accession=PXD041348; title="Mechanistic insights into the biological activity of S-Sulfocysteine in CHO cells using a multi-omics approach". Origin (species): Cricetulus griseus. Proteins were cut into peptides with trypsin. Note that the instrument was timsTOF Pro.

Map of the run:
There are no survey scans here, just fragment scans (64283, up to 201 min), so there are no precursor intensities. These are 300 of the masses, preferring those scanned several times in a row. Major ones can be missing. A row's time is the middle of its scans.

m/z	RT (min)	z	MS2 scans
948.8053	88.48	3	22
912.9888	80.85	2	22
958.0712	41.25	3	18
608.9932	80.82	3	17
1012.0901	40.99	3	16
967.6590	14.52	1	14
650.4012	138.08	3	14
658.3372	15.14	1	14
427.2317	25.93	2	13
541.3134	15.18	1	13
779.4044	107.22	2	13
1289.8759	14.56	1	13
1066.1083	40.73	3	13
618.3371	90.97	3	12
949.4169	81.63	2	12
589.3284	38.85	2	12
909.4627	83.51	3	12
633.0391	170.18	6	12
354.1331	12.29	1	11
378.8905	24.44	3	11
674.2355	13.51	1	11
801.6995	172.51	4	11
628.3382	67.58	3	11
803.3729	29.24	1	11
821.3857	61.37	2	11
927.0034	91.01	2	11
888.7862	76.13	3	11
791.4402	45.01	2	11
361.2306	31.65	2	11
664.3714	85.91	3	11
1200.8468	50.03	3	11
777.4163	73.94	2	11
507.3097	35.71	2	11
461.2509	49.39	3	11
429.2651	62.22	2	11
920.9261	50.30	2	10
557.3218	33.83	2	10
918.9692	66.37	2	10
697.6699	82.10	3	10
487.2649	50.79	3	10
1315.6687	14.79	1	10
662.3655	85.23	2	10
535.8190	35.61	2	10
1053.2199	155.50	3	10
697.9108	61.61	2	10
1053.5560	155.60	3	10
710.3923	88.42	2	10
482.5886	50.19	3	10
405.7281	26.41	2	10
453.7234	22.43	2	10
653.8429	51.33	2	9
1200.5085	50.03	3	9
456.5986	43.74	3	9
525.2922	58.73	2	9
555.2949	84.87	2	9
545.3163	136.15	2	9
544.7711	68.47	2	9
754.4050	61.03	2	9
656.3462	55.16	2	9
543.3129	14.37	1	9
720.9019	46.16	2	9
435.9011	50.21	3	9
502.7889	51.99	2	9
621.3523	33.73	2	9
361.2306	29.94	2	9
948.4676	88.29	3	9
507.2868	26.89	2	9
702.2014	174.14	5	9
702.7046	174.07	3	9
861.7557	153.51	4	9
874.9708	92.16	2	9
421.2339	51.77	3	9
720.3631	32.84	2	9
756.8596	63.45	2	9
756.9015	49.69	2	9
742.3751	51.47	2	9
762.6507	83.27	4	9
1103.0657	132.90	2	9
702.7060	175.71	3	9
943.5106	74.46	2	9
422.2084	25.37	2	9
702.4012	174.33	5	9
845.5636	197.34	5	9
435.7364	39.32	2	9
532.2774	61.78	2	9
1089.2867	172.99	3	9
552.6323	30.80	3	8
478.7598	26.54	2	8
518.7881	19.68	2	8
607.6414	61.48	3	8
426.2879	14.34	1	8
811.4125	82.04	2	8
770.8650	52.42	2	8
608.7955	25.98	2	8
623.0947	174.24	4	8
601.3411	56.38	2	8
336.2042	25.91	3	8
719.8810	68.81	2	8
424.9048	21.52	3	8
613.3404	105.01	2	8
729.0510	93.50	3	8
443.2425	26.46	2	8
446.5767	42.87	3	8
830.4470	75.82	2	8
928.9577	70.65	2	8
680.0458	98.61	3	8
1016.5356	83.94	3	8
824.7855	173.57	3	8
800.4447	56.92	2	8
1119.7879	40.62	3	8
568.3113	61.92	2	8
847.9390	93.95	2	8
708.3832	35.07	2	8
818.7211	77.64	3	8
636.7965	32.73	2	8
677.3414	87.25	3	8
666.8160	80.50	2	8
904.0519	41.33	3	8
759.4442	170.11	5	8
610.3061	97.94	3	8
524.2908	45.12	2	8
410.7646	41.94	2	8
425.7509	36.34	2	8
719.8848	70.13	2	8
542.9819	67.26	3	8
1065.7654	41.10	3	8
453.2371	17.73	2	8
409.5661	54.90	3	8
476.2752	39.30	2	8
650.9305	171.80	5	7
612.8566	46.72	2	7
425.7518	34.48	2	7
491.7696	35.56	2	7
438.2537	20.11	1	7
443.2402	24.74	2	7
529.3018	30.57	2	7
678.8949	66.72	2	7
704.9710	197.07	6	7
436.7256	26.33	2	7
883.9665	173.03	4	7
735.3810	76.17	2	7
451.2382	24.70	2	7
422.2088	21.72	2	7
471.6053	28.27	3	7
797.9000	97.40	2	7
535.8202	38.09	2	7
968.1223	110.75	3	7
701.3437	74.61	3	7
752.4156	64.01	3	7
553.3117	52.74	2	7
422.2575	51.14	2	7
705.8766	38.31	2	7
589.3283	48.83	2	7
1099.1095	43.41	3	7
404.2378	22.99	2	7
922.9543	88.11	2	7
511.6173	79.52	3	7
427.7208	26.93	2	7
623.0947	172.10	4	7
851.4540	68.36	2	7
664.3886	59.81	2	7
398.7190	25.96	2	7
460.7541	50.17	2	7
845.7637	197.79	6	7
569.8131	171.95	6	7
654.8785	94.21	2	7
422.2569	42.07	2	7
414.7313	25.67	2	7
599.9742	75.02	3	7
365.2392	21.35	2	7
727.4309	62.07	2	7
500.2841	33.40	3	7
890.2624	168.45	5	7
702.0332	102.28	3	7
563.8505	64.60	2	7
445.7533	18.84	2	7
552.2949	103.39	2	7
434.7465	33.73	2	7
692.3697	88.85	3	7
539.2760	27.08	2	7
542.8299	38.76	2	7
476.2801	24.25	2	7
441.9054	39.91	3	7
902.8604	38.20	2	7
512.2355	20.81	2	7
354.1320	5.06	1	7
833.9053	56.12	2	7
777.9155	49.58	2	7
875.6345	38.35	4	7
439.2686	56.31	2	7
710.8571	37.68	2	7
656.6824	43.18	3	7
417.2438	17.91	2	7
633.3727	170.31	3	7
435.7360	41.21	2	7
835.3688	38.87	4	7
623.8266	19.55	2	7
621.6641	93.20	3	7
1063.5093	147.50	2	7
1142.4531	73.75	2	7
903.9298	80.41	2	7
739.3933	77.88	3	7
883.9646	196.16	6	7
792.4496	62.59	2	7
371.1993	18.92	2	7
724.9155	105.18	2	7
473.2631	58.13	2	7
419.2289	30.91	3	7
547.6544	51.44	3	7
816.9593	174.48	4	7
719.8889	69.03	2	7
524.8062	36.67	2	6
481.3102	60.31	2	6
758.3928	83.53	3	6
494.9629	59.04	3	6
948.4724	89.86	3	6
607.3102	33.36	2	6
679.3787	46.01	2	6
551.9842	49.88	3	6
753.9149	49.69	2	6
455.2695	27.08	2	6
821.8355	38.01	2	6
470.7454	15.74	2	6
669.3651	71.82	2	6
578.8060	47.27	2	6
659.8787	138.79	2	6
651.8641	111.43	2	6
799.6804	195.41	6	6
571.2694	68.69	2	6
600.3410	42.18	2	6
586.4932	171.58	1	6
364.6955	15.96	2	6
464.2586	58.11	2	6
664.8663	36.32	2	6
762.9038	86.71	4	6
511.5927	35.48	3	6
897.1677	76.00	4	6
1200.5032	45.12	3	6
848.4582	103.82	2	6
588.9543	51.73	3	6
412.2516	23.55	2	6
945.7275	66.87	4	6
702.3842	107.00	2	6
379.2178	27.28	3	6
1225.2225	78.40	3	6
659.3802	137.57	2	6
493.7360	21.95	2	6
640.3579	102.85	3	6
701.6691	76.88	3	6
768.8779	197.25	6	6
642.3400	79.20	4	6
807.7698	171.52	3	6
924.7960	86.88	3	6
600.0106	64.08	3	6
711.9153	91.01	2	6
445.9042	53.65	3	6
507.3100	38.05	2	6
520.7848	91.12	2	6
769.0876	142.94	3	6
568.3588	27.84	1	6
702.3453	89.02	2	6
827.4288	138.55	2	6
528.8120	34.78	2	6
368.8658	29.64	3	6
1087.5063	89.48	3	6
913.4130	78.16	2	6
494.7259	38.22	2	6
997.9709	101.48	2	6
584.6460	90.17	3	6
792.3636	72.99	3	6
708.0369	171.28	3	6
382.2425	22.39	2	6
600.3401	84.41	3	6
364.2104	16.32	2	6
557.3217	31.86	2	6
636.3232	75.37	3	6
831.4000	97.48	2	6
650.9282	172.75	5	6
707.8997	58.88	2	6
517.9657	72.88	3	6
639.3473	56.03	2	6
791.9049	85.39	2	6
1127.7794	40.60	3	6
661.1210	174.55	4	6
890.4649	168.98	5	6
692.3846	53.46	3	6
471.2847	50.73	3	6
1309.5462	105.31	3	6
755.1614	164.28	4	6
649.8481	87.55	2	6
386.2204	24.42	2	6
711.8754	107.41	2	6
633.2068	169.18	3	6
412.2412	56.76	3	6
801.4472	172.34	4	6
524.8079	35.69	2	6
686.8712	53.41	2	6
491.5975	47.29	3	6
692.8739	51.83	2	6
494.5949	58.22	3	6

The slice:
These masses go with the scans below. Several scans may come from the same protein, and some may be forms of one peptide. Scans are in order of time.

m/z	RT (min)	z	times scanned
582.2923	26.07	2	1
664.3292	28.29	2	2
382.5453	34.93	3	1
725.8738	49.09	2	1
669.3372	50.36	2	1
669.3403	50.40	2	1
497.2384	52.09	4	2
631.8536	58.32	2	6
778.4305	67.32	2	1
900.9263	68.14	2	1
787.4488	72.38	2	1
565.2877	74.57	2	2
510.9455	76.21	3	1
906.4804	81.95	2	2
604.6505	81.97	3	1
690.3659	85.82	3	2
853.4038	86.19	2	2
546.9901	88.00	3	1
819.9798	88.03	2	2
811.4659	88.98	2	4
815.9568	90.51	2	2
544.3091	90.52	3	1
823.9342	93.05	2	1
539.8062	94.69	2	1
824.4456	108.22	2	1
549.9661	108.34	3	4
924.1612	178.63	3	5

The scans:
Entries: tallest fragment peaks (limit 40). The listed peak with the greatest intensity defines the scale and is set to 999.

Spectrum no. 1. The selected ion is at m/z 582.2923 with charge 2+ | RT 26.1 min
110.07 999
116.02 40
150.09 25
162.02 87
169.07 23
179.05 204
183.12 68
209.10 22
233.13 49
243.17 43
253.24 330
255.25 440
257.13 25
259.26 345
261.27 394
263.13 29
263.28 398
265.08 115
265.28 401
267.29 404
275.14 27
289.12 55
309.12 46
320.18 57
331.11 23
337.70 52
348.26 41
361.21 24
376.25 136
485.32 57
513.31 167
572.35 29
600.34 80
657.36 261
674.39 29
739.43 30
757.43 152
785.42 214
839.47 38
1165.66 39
Sequences that fit: {"[+304.2071]-AHSGQVTC[+57.0215]": 0.95}
Labelled peaks: 110.07 is imm. H | 320.18 is b4-H2O++ | 348.26 is a1 | 376.25 is b1 | 485.32 is a2 | 513.31 is b2 | 572.35 is a3 | 600.34 is b3 | 657.36 is b4 | 757.43 is a5 | 785.42 is b5

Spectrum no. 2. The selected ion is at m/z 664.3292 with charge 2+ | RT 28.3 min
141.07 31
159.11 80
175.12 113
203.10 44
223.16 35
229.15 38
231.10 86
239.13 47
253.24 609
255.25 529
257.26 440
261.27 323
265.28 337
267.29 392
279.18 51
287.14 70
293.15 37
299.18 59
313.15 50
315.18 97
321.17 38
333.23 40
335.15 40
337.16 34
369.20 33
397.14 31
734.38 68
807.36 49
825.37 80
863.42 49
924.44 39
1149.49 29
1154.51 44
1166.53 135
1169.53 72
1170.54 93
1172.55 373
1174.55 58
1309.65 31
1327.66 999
Sequences that fit: {"[+304.2071]-C[+57.0215]EGSSVQTR": 0.90}
Labelled peaks: 175.12 is y1 | 734.38 is y7 | 807.36 is b5-H2O | 825.37 is b5 | 863.42 is y8 | 924.44 is b6 | 1327.66 is precursor

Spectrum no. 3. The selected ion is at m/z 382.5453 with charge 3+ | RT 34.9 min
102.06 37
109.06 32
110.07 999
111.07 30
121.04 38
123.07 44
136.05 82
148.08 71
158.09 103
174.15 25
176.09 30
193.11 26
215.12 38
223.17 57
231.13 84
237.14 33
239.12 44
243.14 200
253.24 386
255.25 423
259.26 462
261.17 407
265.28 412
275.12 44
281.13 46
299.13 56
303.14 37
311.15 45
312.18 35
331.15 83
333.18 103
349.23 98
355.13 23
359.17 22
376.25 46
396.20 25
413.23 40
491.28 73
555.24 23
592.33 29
Sequences that fit: {"[+304.2071]-ADEITHR": 0.95}
Labelled peaks: 110.07 is imm. H | 148.08 is y2-NH3++ | 158.09 is y1-NH3 | 312.18 is y2 | 376.25 is b1 | 396.20 is y3-NH3 | 413.23 is y3 | 491.28 is b2 | 592.33 is a3

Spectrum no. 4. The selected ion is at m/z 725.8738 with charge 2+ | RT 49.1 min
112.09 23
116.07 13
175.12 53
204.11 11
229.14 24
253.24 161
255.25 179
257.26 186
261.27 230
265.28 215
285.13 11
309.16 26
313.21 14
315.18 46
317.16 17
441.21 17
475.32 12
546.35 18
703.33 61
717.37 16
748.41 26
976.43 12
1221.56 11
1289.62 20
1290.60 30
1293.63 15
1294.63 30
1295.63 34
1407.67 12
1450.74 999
Sequences that fit: {"[+304.2071]-GLASDGTSPGER": 0.90}
Labelled peaks: 175.12 is y1 | 441.21 is y4-NH3 | 475.32 is b2 | 546.35 is b3 | 703.33 is y7 | 748.41 is b5 | 976.43 is y10 | 1450.74 is precursor

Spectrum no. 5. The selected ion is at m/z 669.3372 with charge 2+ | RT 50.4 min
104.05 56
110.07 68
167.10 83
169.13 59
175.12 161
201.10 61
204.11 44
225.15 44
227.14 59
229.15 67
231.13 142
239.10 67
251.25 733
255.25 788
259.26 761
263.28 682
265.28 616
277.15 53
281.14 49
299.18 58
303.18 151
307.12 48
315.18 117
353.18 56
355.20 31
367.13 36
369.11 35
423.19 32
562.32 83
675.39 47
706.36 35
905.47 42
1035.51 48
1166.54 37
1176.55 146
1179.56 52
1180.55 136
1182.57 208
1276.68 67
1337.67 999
Sequences that fit: {"[+304.2071]-QEIMNDQR": 0.90}
Labelled peaks: 104.05 is imm. M | 175.12 is y1 | 303.18 is y2 | 562.32 is b2 | 675.39 is b3 | 1035.51 is b6 | 1337.67 is precursor

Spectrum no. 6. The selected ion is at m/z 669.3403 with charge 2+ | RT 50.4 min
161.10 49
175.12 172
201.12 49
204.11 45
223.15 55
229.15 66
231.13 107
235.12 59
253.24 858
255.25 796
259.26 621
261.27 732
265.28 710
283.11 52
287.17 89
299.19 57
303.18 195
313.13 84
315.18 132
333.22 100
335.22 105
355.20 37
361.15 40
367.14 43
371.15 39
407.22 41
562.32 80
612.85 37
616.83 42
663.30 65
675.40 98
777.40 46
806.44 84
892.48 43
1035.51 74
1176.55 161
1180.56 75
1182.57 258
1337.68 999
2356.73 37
Same precursor as scan 5 and at about the same time. Recurring here: scan 5's b2, b3, b6, y1 and y2.
Sequences that fit: {"[+304.2071]-QEIMNDQR": 0.90}
Labelled peaks: 175.12 is y1 | 303.18 is y2 | 562.32 is b2 | 663.30 is y5 | 675.40 is b3 | 806.44 is b4 | 1035.51 is b6 | 1337.68 is precursor

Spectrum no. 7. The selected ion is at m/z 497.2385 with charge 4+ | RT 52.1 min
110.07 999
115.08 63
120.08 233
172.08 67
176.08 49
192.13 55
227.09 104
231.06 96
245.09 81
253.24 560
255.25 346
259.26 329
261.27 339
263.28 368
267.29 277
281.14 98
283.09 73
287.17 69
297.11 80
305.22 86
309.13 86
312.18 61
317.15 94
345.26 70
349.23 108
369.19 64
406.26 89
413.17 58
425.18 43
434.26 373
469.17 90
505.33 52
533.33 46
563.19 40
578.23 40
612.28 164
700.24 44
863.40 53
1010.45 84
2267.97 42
Sequences that fit: {"[+304.2071]-EVPDAC[+57.0215]FNHNGEHR": 0.90}
Labelled peaks: 110.07 is imm. H | 120.08 is imm. F | 305.22 is intact tag | 309.13 is internal-HNG | 312.18 is y2 | 406.26 is a1 | 434.26 is b1 | 505.33 is a2 | 533.33 is b2 | 612.28 is y5 | 863.40 is y7 | 1010.45 is y8

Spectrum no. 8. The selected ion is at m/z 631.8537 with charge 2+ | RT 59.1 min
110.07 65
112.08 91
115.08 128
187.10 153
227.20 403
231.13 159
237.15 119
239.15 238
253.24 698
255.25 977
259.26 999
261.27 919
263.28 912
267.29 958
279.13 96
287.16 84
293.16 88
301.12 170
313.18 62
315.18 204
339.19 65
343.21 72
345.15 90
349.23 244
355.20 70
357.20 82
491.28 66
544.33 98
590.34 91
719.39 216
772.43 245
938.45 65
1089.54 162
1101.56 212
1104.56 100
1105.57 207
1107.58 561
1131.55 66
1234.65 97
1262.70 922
Sequences that fit: no confident match

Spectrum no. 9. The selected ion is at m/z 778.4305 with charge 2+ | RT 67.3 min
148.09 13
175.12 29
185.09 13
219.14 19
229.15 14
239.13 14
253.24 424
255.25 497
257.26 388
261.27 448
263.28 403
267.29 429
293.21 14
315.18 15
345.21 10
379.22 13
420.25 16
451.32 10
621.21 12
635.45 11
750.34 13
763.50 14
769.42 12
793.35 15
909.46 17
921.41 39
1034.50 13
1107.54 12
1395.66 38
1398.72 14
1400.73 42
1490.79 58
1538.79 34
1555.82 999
Sequences that fit: {"[+304.2071]-DDEEQIAK[+304.2071]": 0.90}
Labelled peaks: 420.25 is b1 | 451.32 is y1 | 635.45 is y3 | 763.50 is y4 | 769.42 is precursor-H2O++ | 793.35 is b4 | 921.41 is b5 | 1034.50 is b6

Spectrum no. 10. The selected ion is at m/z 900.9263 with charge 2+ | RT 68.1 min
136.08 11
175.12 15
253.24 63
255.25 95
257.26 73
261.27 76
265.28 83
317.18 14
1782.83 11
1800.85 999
Sequences that fit: {"[+304.2071]-NQGGSSWEEPYSR": 0.60}
Labelled peaks: 136.08 is imm. Y | 175.12 is y1 | 1800.85 is precursor

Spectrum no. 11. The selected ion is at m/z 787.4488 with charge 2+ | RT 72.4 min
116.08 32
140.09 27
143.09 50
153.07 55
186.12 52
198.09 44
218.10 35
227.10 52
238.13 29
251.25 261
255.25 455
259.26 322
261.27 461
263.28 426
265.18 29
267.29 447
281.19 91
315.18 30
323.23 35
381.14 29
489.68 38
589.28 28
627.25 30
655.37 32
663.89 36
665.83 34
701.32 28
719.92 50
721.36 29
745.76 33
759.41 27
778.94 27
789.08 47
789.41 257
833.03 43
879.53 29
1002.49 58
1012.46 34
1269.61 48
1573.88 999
Sequences that fit: {"[+304.2071]-DSSTSEIVK[+304.2071]": 0.40}
Labelled peaks: 778.94 is precursor-NH3++ | 879.53 is y5

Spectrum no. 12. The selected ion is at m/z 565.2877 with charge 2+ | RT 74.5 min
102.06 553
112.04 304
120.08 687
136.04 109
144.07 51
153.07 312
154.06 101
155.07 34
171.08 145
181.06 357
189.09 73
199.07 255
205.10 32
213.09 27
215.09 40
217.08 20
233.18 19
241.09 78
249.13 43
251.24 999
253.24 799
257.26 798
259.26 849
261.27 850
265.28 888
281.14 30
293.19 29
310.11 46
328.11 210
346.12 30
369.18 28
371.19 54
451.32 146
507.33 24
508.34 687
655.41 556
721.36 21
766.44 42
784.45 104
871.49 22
Sequences that fit: {"[+42.0106]-SESEFGK[+304.2071]": 0.99}
Labelled peaks: 102.06 is a1 | 120.08 is imm. F | 328.11 is b3-H2O | 346.12 is b3 | 451.32 is y1 | 508.34 is y2 | 655.41 is y3 | 766.44 is y4-H2O | 784.45 is y4 | 871.49 is y5

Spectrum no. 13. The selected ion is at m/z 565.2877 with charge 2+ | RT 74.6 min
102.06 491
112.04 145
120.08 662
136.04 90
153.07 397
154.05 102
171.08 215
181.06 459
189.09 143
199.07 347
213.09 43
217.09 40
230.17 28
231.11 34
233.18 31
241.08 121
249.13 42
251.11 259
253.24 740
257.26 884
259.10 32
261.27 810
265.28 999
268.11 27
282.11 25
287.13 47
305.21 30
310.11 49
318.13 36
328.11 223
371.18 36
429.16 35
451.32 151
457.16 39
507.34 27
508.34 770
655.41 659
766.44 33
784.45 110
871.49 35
The same precursor as scan 12 and at about the same time. The peaks in common include that scan's y1, y2, y3, y4 and y5.
Sequences that fit: {"[+42.0106]-SESEFGK[+304.2071]": 0.99}
Labelled peaks: 120.08 is imm. F | 241.08 is b2-H2O | 259.10 is b2 | 305.21 is intact tag | 318.13 is a3 | 328.11 is b3-H2O | 451.32 is y1 | 457.16 is b4-H2O | 508.34 is y2 | 655.41 is y3 | 766.44 is y4-H2O | 784.45 is y4 | 871.49 is y5

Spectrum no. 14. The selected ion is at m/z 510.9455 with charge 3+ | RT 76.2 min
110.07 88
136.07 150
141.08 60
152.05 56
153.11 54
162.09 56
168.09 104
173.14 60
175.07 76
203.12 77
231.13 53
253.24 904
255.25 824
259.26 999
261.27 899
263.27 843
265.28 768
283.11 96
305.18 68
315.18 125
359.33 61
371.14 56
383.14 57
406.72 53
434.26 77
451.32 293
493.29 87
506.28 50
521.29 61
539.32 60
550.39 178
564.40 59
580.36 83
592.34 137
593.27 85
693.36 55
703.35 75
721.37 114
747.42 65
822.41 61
Sequences that fit: {"[+304.2071]-ESAEEMVK[+304.2071]": 0.90}
Labelled peaks: 434.26 is b1 | 451.32 is y1 | 493.29 is a2 | 521.29 is b2 | 550.39 is y2 | 721.37 is b4

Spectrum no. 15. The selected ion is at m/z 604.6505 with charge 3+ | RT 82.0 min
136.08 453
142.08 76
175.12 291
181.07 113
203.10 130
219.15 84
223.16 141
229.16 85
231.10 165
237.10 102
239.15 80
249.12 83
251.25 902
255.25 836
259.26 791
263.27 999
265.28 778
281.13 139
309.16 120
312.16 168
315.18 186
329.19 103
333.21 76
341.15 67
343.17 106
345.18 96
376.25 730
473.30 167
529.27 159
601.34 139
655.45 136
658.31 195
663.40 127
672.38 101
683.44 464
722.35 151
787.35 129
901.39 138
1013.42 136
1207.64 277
Sequences that fit: {"[+304.2071]-APPLVENEEAEPGR": 0.99}
Labelled peaks: 175.12 is y1 | 312.16 is y3-NH3 | 329.19 is y3 | 376.25 is b1 | 473.30 is b2 | 529.27 is y5 | 658.31 is y6 | 683.44 is b4 | 787.35 is y7 | 901.39 is y8 | 1013.42 is y9-NH3

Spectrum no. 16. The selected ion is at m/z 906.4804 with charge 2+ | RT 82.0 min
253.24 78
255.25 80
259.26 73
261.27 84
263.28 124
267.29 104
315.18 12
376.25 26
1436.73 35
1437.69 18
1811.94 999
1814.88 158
Sequences that fit: {"[+304.2071]-APPLVENEEAEPGR": 0.60}
Labelled peaks: 376.25 is b1 | 1811.94 is precursor

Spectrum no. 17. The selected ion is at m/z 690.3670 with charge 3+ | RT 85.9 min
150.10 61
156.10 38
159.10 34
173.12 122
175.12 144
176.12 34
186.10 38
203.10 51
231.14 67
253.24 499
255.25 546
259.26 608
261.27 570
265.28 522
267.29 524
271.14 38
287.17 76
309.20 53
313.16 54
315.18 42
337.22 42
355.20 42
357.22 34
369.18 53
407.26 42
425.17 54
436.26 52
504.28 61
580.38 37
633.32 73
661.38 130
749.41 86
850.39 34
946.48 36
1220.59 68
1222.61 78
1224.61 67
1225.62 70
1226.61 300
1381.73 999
Sequences that fit: no peptide assigned

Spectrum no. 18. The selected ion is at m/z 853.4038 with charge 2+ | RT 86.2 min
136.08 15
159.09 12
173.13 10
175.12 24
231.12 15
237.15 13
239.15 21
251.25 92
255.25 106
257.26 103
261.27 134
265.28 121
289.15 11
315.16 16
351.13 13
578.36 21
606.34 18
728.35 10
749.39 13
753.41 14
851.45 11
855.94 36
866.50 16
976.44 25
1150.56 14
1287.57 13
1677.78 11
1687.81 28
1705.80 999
Sequences that fit: {"[+304.2071]-DSVFLSC[+57.0215]SEDSR": 0.90}
Labelled peaks: 175.12 is y1 | 578.36 is a3 | 606.34 is b3 | 753.41 is b4 | 866.50 is b5 | 1705.80 is precursor

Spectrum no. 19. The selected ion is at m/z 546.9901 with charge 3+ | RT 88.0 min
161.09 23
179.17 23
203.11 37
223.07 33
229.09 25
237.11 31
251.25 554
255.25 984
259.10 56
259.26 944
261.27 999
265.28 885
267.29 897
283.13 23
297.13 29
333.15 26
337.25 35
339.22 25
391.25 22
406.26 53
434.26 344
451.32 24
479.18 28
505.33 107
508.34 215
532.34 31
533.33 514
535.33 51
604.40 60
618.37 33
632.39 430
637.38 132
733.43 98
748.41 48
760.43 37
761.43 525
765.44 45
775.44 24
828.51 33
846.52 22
Sequences that fit: {"[+304.2071]-EVVEIQEGK[+304.2071]": 0.99}
Labelled peaks: 406.26 is a1 | 434.26 is b1 | 451.32 is y1 | 505.33 is a2 | 508.34 is y2 | 533.33 is b2 | 604.40 is a3 | 632.39 is b3 | 637.38 is y3 | 748.41 is y4-NH3 | 761.43 is b4 | 765.44 is y4

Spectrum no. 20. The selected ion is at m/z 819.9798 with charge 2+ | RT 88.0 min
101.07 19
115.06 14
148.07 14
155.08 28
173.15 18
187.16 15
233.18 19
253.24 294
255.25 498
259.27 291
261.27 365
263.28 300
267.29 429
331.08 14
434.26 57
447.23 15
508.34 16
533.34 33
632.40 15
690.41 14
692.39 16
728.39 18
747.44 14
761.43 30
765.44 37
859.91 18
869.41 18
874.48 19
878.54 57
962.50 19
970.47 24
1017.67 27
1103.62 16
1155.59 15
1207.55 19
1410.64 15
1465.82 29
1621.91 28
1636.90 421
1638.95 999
The same neutral mass as scan 19, in a different charge state and at about the same time. Shared peaks include that scan's b1, b3, b4, y2 and y4.
Sequences that fit: {"[+304.2071]-EVVEIQEGK[+304.2071]": 0.90}
Labelled peaks: 101.07 is imm. Q | 434.26 is b1 | 508.34 is y2 | 632.40 is b3 | 747.44 is y4-H2O | 761.43 is b4 | 765.44 is y4 | 1638.95 is precursor

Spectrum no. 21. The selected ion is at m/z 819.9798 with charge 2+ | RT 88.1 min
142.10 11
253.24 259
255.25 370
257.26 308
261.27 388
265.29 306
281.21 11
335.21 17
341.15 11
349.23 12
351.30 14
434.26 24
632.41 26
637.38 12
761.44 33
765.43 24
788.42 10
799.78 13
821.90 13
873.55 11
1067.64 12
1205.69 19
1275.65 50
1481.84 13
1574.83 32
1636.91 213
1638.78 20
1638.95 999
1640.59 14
Same precursor as scan 20 and at about the same time. Recurring here: scan 20's b1, b3, b4 and y4.
Sequences that fit: {"[+304.2071]-EVVEIQEGK[+304.2071]": 0.90}
Labelled peaks: 434.26 is b1 | 632.41 is b3 | 637.38 is y3 | 761.44 is b4 | 765.43 is y4 | 1205.69 is y8 | 1638.95 is precursor

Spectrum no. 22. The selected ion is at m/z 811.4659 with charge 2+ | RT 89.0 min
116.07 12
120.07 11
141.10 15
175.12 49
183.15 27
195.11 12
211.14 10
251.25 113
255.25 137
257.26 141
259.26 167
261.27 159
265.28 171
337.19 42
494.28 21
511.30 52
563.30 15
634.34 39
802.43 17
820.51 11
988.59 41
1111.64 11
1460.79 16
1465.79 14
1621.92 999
Sequences that fit: {"[+304.2071]-EEAPAPLVPPAAR": 0.90}
Labelled peaks: 175.12 is y1 | 494.28 is y5-NH3 | 511.30 is y5 | 563.30 is b2 | 634.34 is b3 | 802.43 is b5 | 820.51 is y8 | 988.59 is y10 | 1111.64 is b8 | 1621.92 is precursor

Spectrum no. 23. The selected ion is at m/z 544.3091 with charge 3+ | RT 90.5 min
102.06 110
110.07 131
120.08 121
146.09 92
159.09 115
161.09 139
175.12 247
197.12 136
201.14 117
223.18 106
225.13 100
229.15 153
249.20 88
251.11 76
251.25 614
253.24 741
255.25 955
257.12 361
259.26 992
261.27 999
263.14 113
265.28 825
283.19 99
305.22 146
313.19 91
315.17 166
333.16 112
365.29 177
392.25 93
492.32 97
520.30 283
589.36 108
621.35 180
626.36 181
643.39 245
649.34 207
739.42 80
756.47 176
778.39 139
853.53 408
Sequences that fit: {"[+304.2071]-SQEEPIQQLVR": 0.99}
Labelled peaks: 175.12 is y1 | 392.25 is b1 | 520.30 is b2 | 621.35 is a3 | 626.36 is y5-NH3 | 643.39 is y5 | 649.34 is b3 | 756.47 is y6 | 778.39 is b4 | 853.53 is y7

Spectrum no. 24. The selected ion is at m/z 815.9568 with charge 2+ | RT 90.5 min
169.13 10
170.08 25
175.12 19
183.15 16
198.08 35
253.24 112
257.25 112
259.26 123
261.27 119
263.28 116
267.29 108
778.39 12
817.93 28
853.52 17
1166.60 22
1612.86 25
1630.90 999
Same neutral mass as scan 23, in a different charge state and at about the same time. Shared peaks include that scan's b4, y1 and y7.
Sequences that fit: {"[+304.2071]-SQEEPIQQLVR": 0.60}
Labelled peaks: 175.12 is y1 | 778.39 is b4 | 853.52 is y7 | 1630.90 is precursor

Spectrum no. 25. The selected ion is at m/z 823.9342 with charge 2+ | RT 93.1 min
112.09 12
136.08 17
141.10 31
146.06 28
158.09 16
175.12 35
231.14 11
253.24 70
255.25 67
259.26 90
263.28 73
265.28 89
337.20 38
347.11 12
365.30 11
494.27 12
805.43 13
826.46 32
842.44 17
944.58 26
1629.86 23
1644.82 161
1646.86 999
Sequences that fit: {"[+42.0106]-MREEAPAPLVPPAAR": 0.60}
Labelled peaks: 112.09 is imm. R-NH3 | 146.06 is a1 | 158.09 is y1-NH3 | 175.12 is y1 | 494.27 is y5-NH3 | 1646.86 is precursor

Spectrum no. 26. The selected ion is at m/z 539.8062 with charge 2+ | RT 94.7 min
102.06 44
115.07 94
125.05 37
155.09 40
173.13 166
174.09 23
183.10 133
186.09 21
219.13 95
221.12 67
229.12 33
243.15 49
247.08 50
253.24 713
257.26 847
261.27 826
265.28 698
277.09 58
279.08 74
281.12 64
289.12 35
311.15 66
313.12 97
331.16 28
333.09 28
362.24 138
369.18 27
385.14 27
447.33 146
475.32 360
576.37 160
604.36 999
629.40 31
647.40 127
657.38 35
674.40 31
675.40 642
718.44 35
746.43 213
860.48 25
Sequences that fit: {"[+304.2071]-GLEAANSL": 0.70}
Labelled peaks: 102.06 is imm. E | 219.13 is y2 | 362.24 is b1 | 447.33 is a2 | 475.32 is b2 | 576.37 is a3 | 604.36 is b3 | 647.40 is a4 | 657.38 is b4-H2O | 675.40 is b4 | 718.44 is a5 | 746.43 is b5 | 860.48 is b6

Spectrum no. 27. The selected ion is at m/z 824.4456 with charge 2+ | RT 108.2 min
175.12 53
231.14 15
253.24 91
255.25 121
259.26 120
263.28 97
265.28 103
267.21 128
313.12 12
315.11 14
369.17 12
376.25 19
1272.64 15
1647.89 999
Sequences that fit: {"[+304.2071]-APSSGAVEEILDR": 0.60}
Labelled peaks: 175.12 is y1 | 376.25 is b1 | 1272.64 is y12 | 1647.89 is precursor

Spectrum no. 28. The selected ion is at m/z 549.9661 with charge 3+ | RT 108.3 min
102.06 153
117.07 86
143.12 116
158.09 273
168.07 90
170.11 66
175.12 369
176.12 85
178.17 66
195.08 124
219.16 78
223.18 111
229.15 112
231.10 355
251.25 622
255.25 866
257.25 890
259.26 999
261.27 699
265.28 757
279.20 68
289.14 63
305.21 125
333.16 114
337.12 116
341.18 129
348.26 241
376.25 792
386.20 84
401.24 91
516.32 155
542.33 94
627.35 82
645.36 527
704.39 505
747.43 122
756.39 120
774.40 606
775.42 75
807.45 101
Sequences that fit: {"[+304.2071]-APSSGAVEEILDR": 0.99}
Labelled peaks: 102.06 is imm. E | 158.09 is y1-NH3 | 175.12 is y1 | 305.21 is intact tag | 348.26 is a1 | 376.25 is b1 | 386.20 is y3-NH3 | 516.32 is y4 | 542.33 is b3-H2O | 627.35 is y5-H2O | 645.36 is y5 | 704.39 is b5 | 747.43 is a6 | 756.39 is y6-H2O | 774.40 is y6 | 775.42 is b6

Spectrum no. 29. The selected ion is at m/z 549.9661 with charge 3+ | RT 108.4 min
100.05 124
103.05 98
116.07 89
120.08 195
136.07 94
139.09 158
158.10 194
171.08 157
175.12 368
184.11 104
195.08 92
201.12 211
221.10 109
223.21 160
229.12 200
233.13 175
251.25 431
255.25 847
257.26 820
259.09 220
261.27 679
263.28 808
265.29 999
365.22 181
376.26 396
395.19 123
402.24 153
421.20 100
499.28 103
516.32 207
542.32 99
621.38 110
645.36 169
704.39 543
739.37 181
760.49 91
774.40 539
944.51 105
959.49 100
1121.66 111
The same precursor as scan 28 and at about the same time. Recurring here: that scan's b1, b5, y1, y4, y5 and y6.
Sequences that fit: {"[+304.2071]-APSSGAVEEILDR": 0.99}
Labelled peaks: 158.10 is y1-NH3 | 175.12 is y1 | 376.26 is b1 | 499.28 is y4-NH3 | 516.32 is y4 | 542.32 is b3-H2O | 645.36 is y5 | 704.39 is b5 | 774.40 is y6 | 944.51 is y8

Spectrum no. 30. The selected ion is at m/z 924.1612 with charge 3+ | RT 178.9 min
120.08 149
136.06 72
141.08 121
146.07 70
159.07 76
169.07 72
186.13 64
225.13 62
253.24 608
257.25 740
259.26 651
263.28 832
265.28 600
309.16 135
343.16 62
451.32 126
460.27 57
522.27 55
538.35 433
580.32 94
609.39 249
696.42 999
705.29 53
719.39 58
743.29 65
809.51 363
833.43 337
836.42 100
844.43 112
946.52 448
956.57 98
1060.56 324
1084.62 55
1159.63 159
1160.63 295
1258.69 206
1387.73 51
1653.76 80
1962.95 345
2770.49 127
Sequences that fit: unidentified
Seems to contain ions of: [+304.2071]-LGEDNINVVEGNEQFISASK[+304.2071] (3+, m/z 924.49): 538.35 is y2 | 609.39 is y3 | 696.42 is y4 | 719.39 is b4 | 809.51 is y5 | 833.43 is b5 | 946.52 is b6 | 956.57 is y6 | 1060.56 is b7 | 1084.62 is y7 | 1159.63 is b8 | 1258.69 is b9 | 1387.73 is b10

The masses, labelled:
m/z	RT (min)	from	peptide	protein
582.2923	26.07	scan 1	[+304.2071]-AHSGQVTC[+57.0215]	Wdr77
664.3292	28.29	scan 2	[+304.2071]-C[+57.0215]EGSSVQTR	Thbs1
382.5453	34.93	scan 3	[+304.2071]-ADEITHR	Esf1
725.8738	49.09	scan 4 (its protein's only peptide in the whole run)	[+304.2071]-GLASDGTSPGER	SH2B adapter protein 1 (A0A061I7F2) (rests on one peptide)
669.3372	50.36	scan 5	[+304.2071]-QEIMNDQR	Esf1
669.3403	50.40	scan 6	[+304.2071]-QEIMNDQR	Esf1
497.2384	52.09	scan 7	[+304.2071]-EVPDAC[+57.0215]FNHNGEHR	Thbs1
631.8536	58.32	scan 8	unassigned	-
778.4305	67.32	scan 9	[+304.2071]-DDEEQIAK[+304.2071]	Esf1
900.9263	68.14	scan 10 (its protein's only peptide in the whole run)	[+304.2071]-NQGGSSWEEPYSR (uncertain)	Znf326, if the peptide is right (rests on one peptide)
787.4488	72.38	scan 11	[+304.2071]-DSSTSEIVK[+304.2071] (only a guess)	Esf1, if the peptide is right
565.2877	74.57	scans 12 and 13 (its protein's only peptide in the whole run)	[+42.0106]-SESEFGK[+304.2071]	MICOS complex subunit MIC10 (A0A061IEJ4) (rests on one peptide)
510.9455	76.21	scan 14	[+304.2071]-ESAEEMVK[+304.2071]	Esf1
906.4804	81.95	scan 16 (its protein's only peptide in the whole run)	[+304.2071]-APPLVENEEAEPGR (uncertain)	Prostaglandin E2 receptor EP1 subtype (A0A061I954), if the peptide is right (rests on one peptide)
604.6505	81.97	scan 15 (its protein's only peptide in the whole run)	[+304.2071]-APPLVENEEAEPGR	Prostaglandin E2 receptor EP1 subtype (A0A061I954) (rests on one peptide)
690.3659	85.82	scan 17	unassigned	-
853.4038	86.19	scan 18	[+304.2071]-DSVFLSC[+57.0215]SEDSR	Wdr77
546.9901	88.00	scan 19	[+304.2071]-EVVEIQEGK[+304.2071]	Large ribosomal subunit protein mL66 (A0A9J7EYW3)
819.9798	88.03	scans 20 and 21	[+304.2071]-EVVEIQEGK[+304.2071]	Large ribosomal subunit protein mL66 (A0A9J7EYW3)
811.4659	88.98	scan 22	[+304.2071]-EEAPAPLVPPAAR	Wdr77
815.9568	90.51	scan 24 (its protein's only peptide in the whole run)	[+304.2071]-SQEEPIQQLVR (uncertain)	Probable RNA polymerase II nuclear localization protein SLC7A6OS (A0A8C2M2J9), if the peptide is right (rests on one peptide)
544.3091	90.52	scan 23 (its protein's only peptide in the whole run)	[+304.2071]-SQEEPIQQLVR	Probable RNA polymerase II nuclear localization protein SLC7A6OS (A0A8C2M2J9) (rests on one peptide)
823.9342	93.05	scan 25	[+42.0106]-MREEAPAPLVPPAAR (uncertain)	Wdr77, if the peptide is right
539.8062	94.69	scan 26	[+304.2071]-GLEAANSL (uncertain)	Rnaseh2a, if the peptide is right
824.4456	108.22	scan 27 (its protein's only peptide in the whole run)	[+304.2071]-APSSGAVEEILDR (uncertain)	BET1-like protein (A0A098KXC7), if the peptide is right (rests on one peptide)
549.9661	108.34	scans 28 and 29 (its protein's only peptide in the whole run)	[+304.2071]-APSSGAVEEILDR	BET1-like protein (A0A098KXC7) (rests on one peptide)
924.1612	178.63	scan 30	unassigned	-

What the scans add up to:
- Scans 1, 18 and 22: 3 peptides of Methylosome protein WDR77 (Wdr77, A0A9J7JBS8). These scans cover residues 3-15, 165-172 and 180-191 of its 342 residues. Scan 25 may belong here too.
- Scans 2 and 7: 2 peptides of Thrombospondin-1 (Thbs1, A0A8C2QCY3). These scans cover residues 413-421 and 594-607 of its 1172 residues.
- Scans 3, 5, 6, 9 and 14: 4 peptides of ESF1 homolog isoform X3 (Esf1, A0A9J7JV48). These scans cover residues 5-12, 327-333, 557-564 and 596-603 of its 834 residues. Scan 11 may belong here too.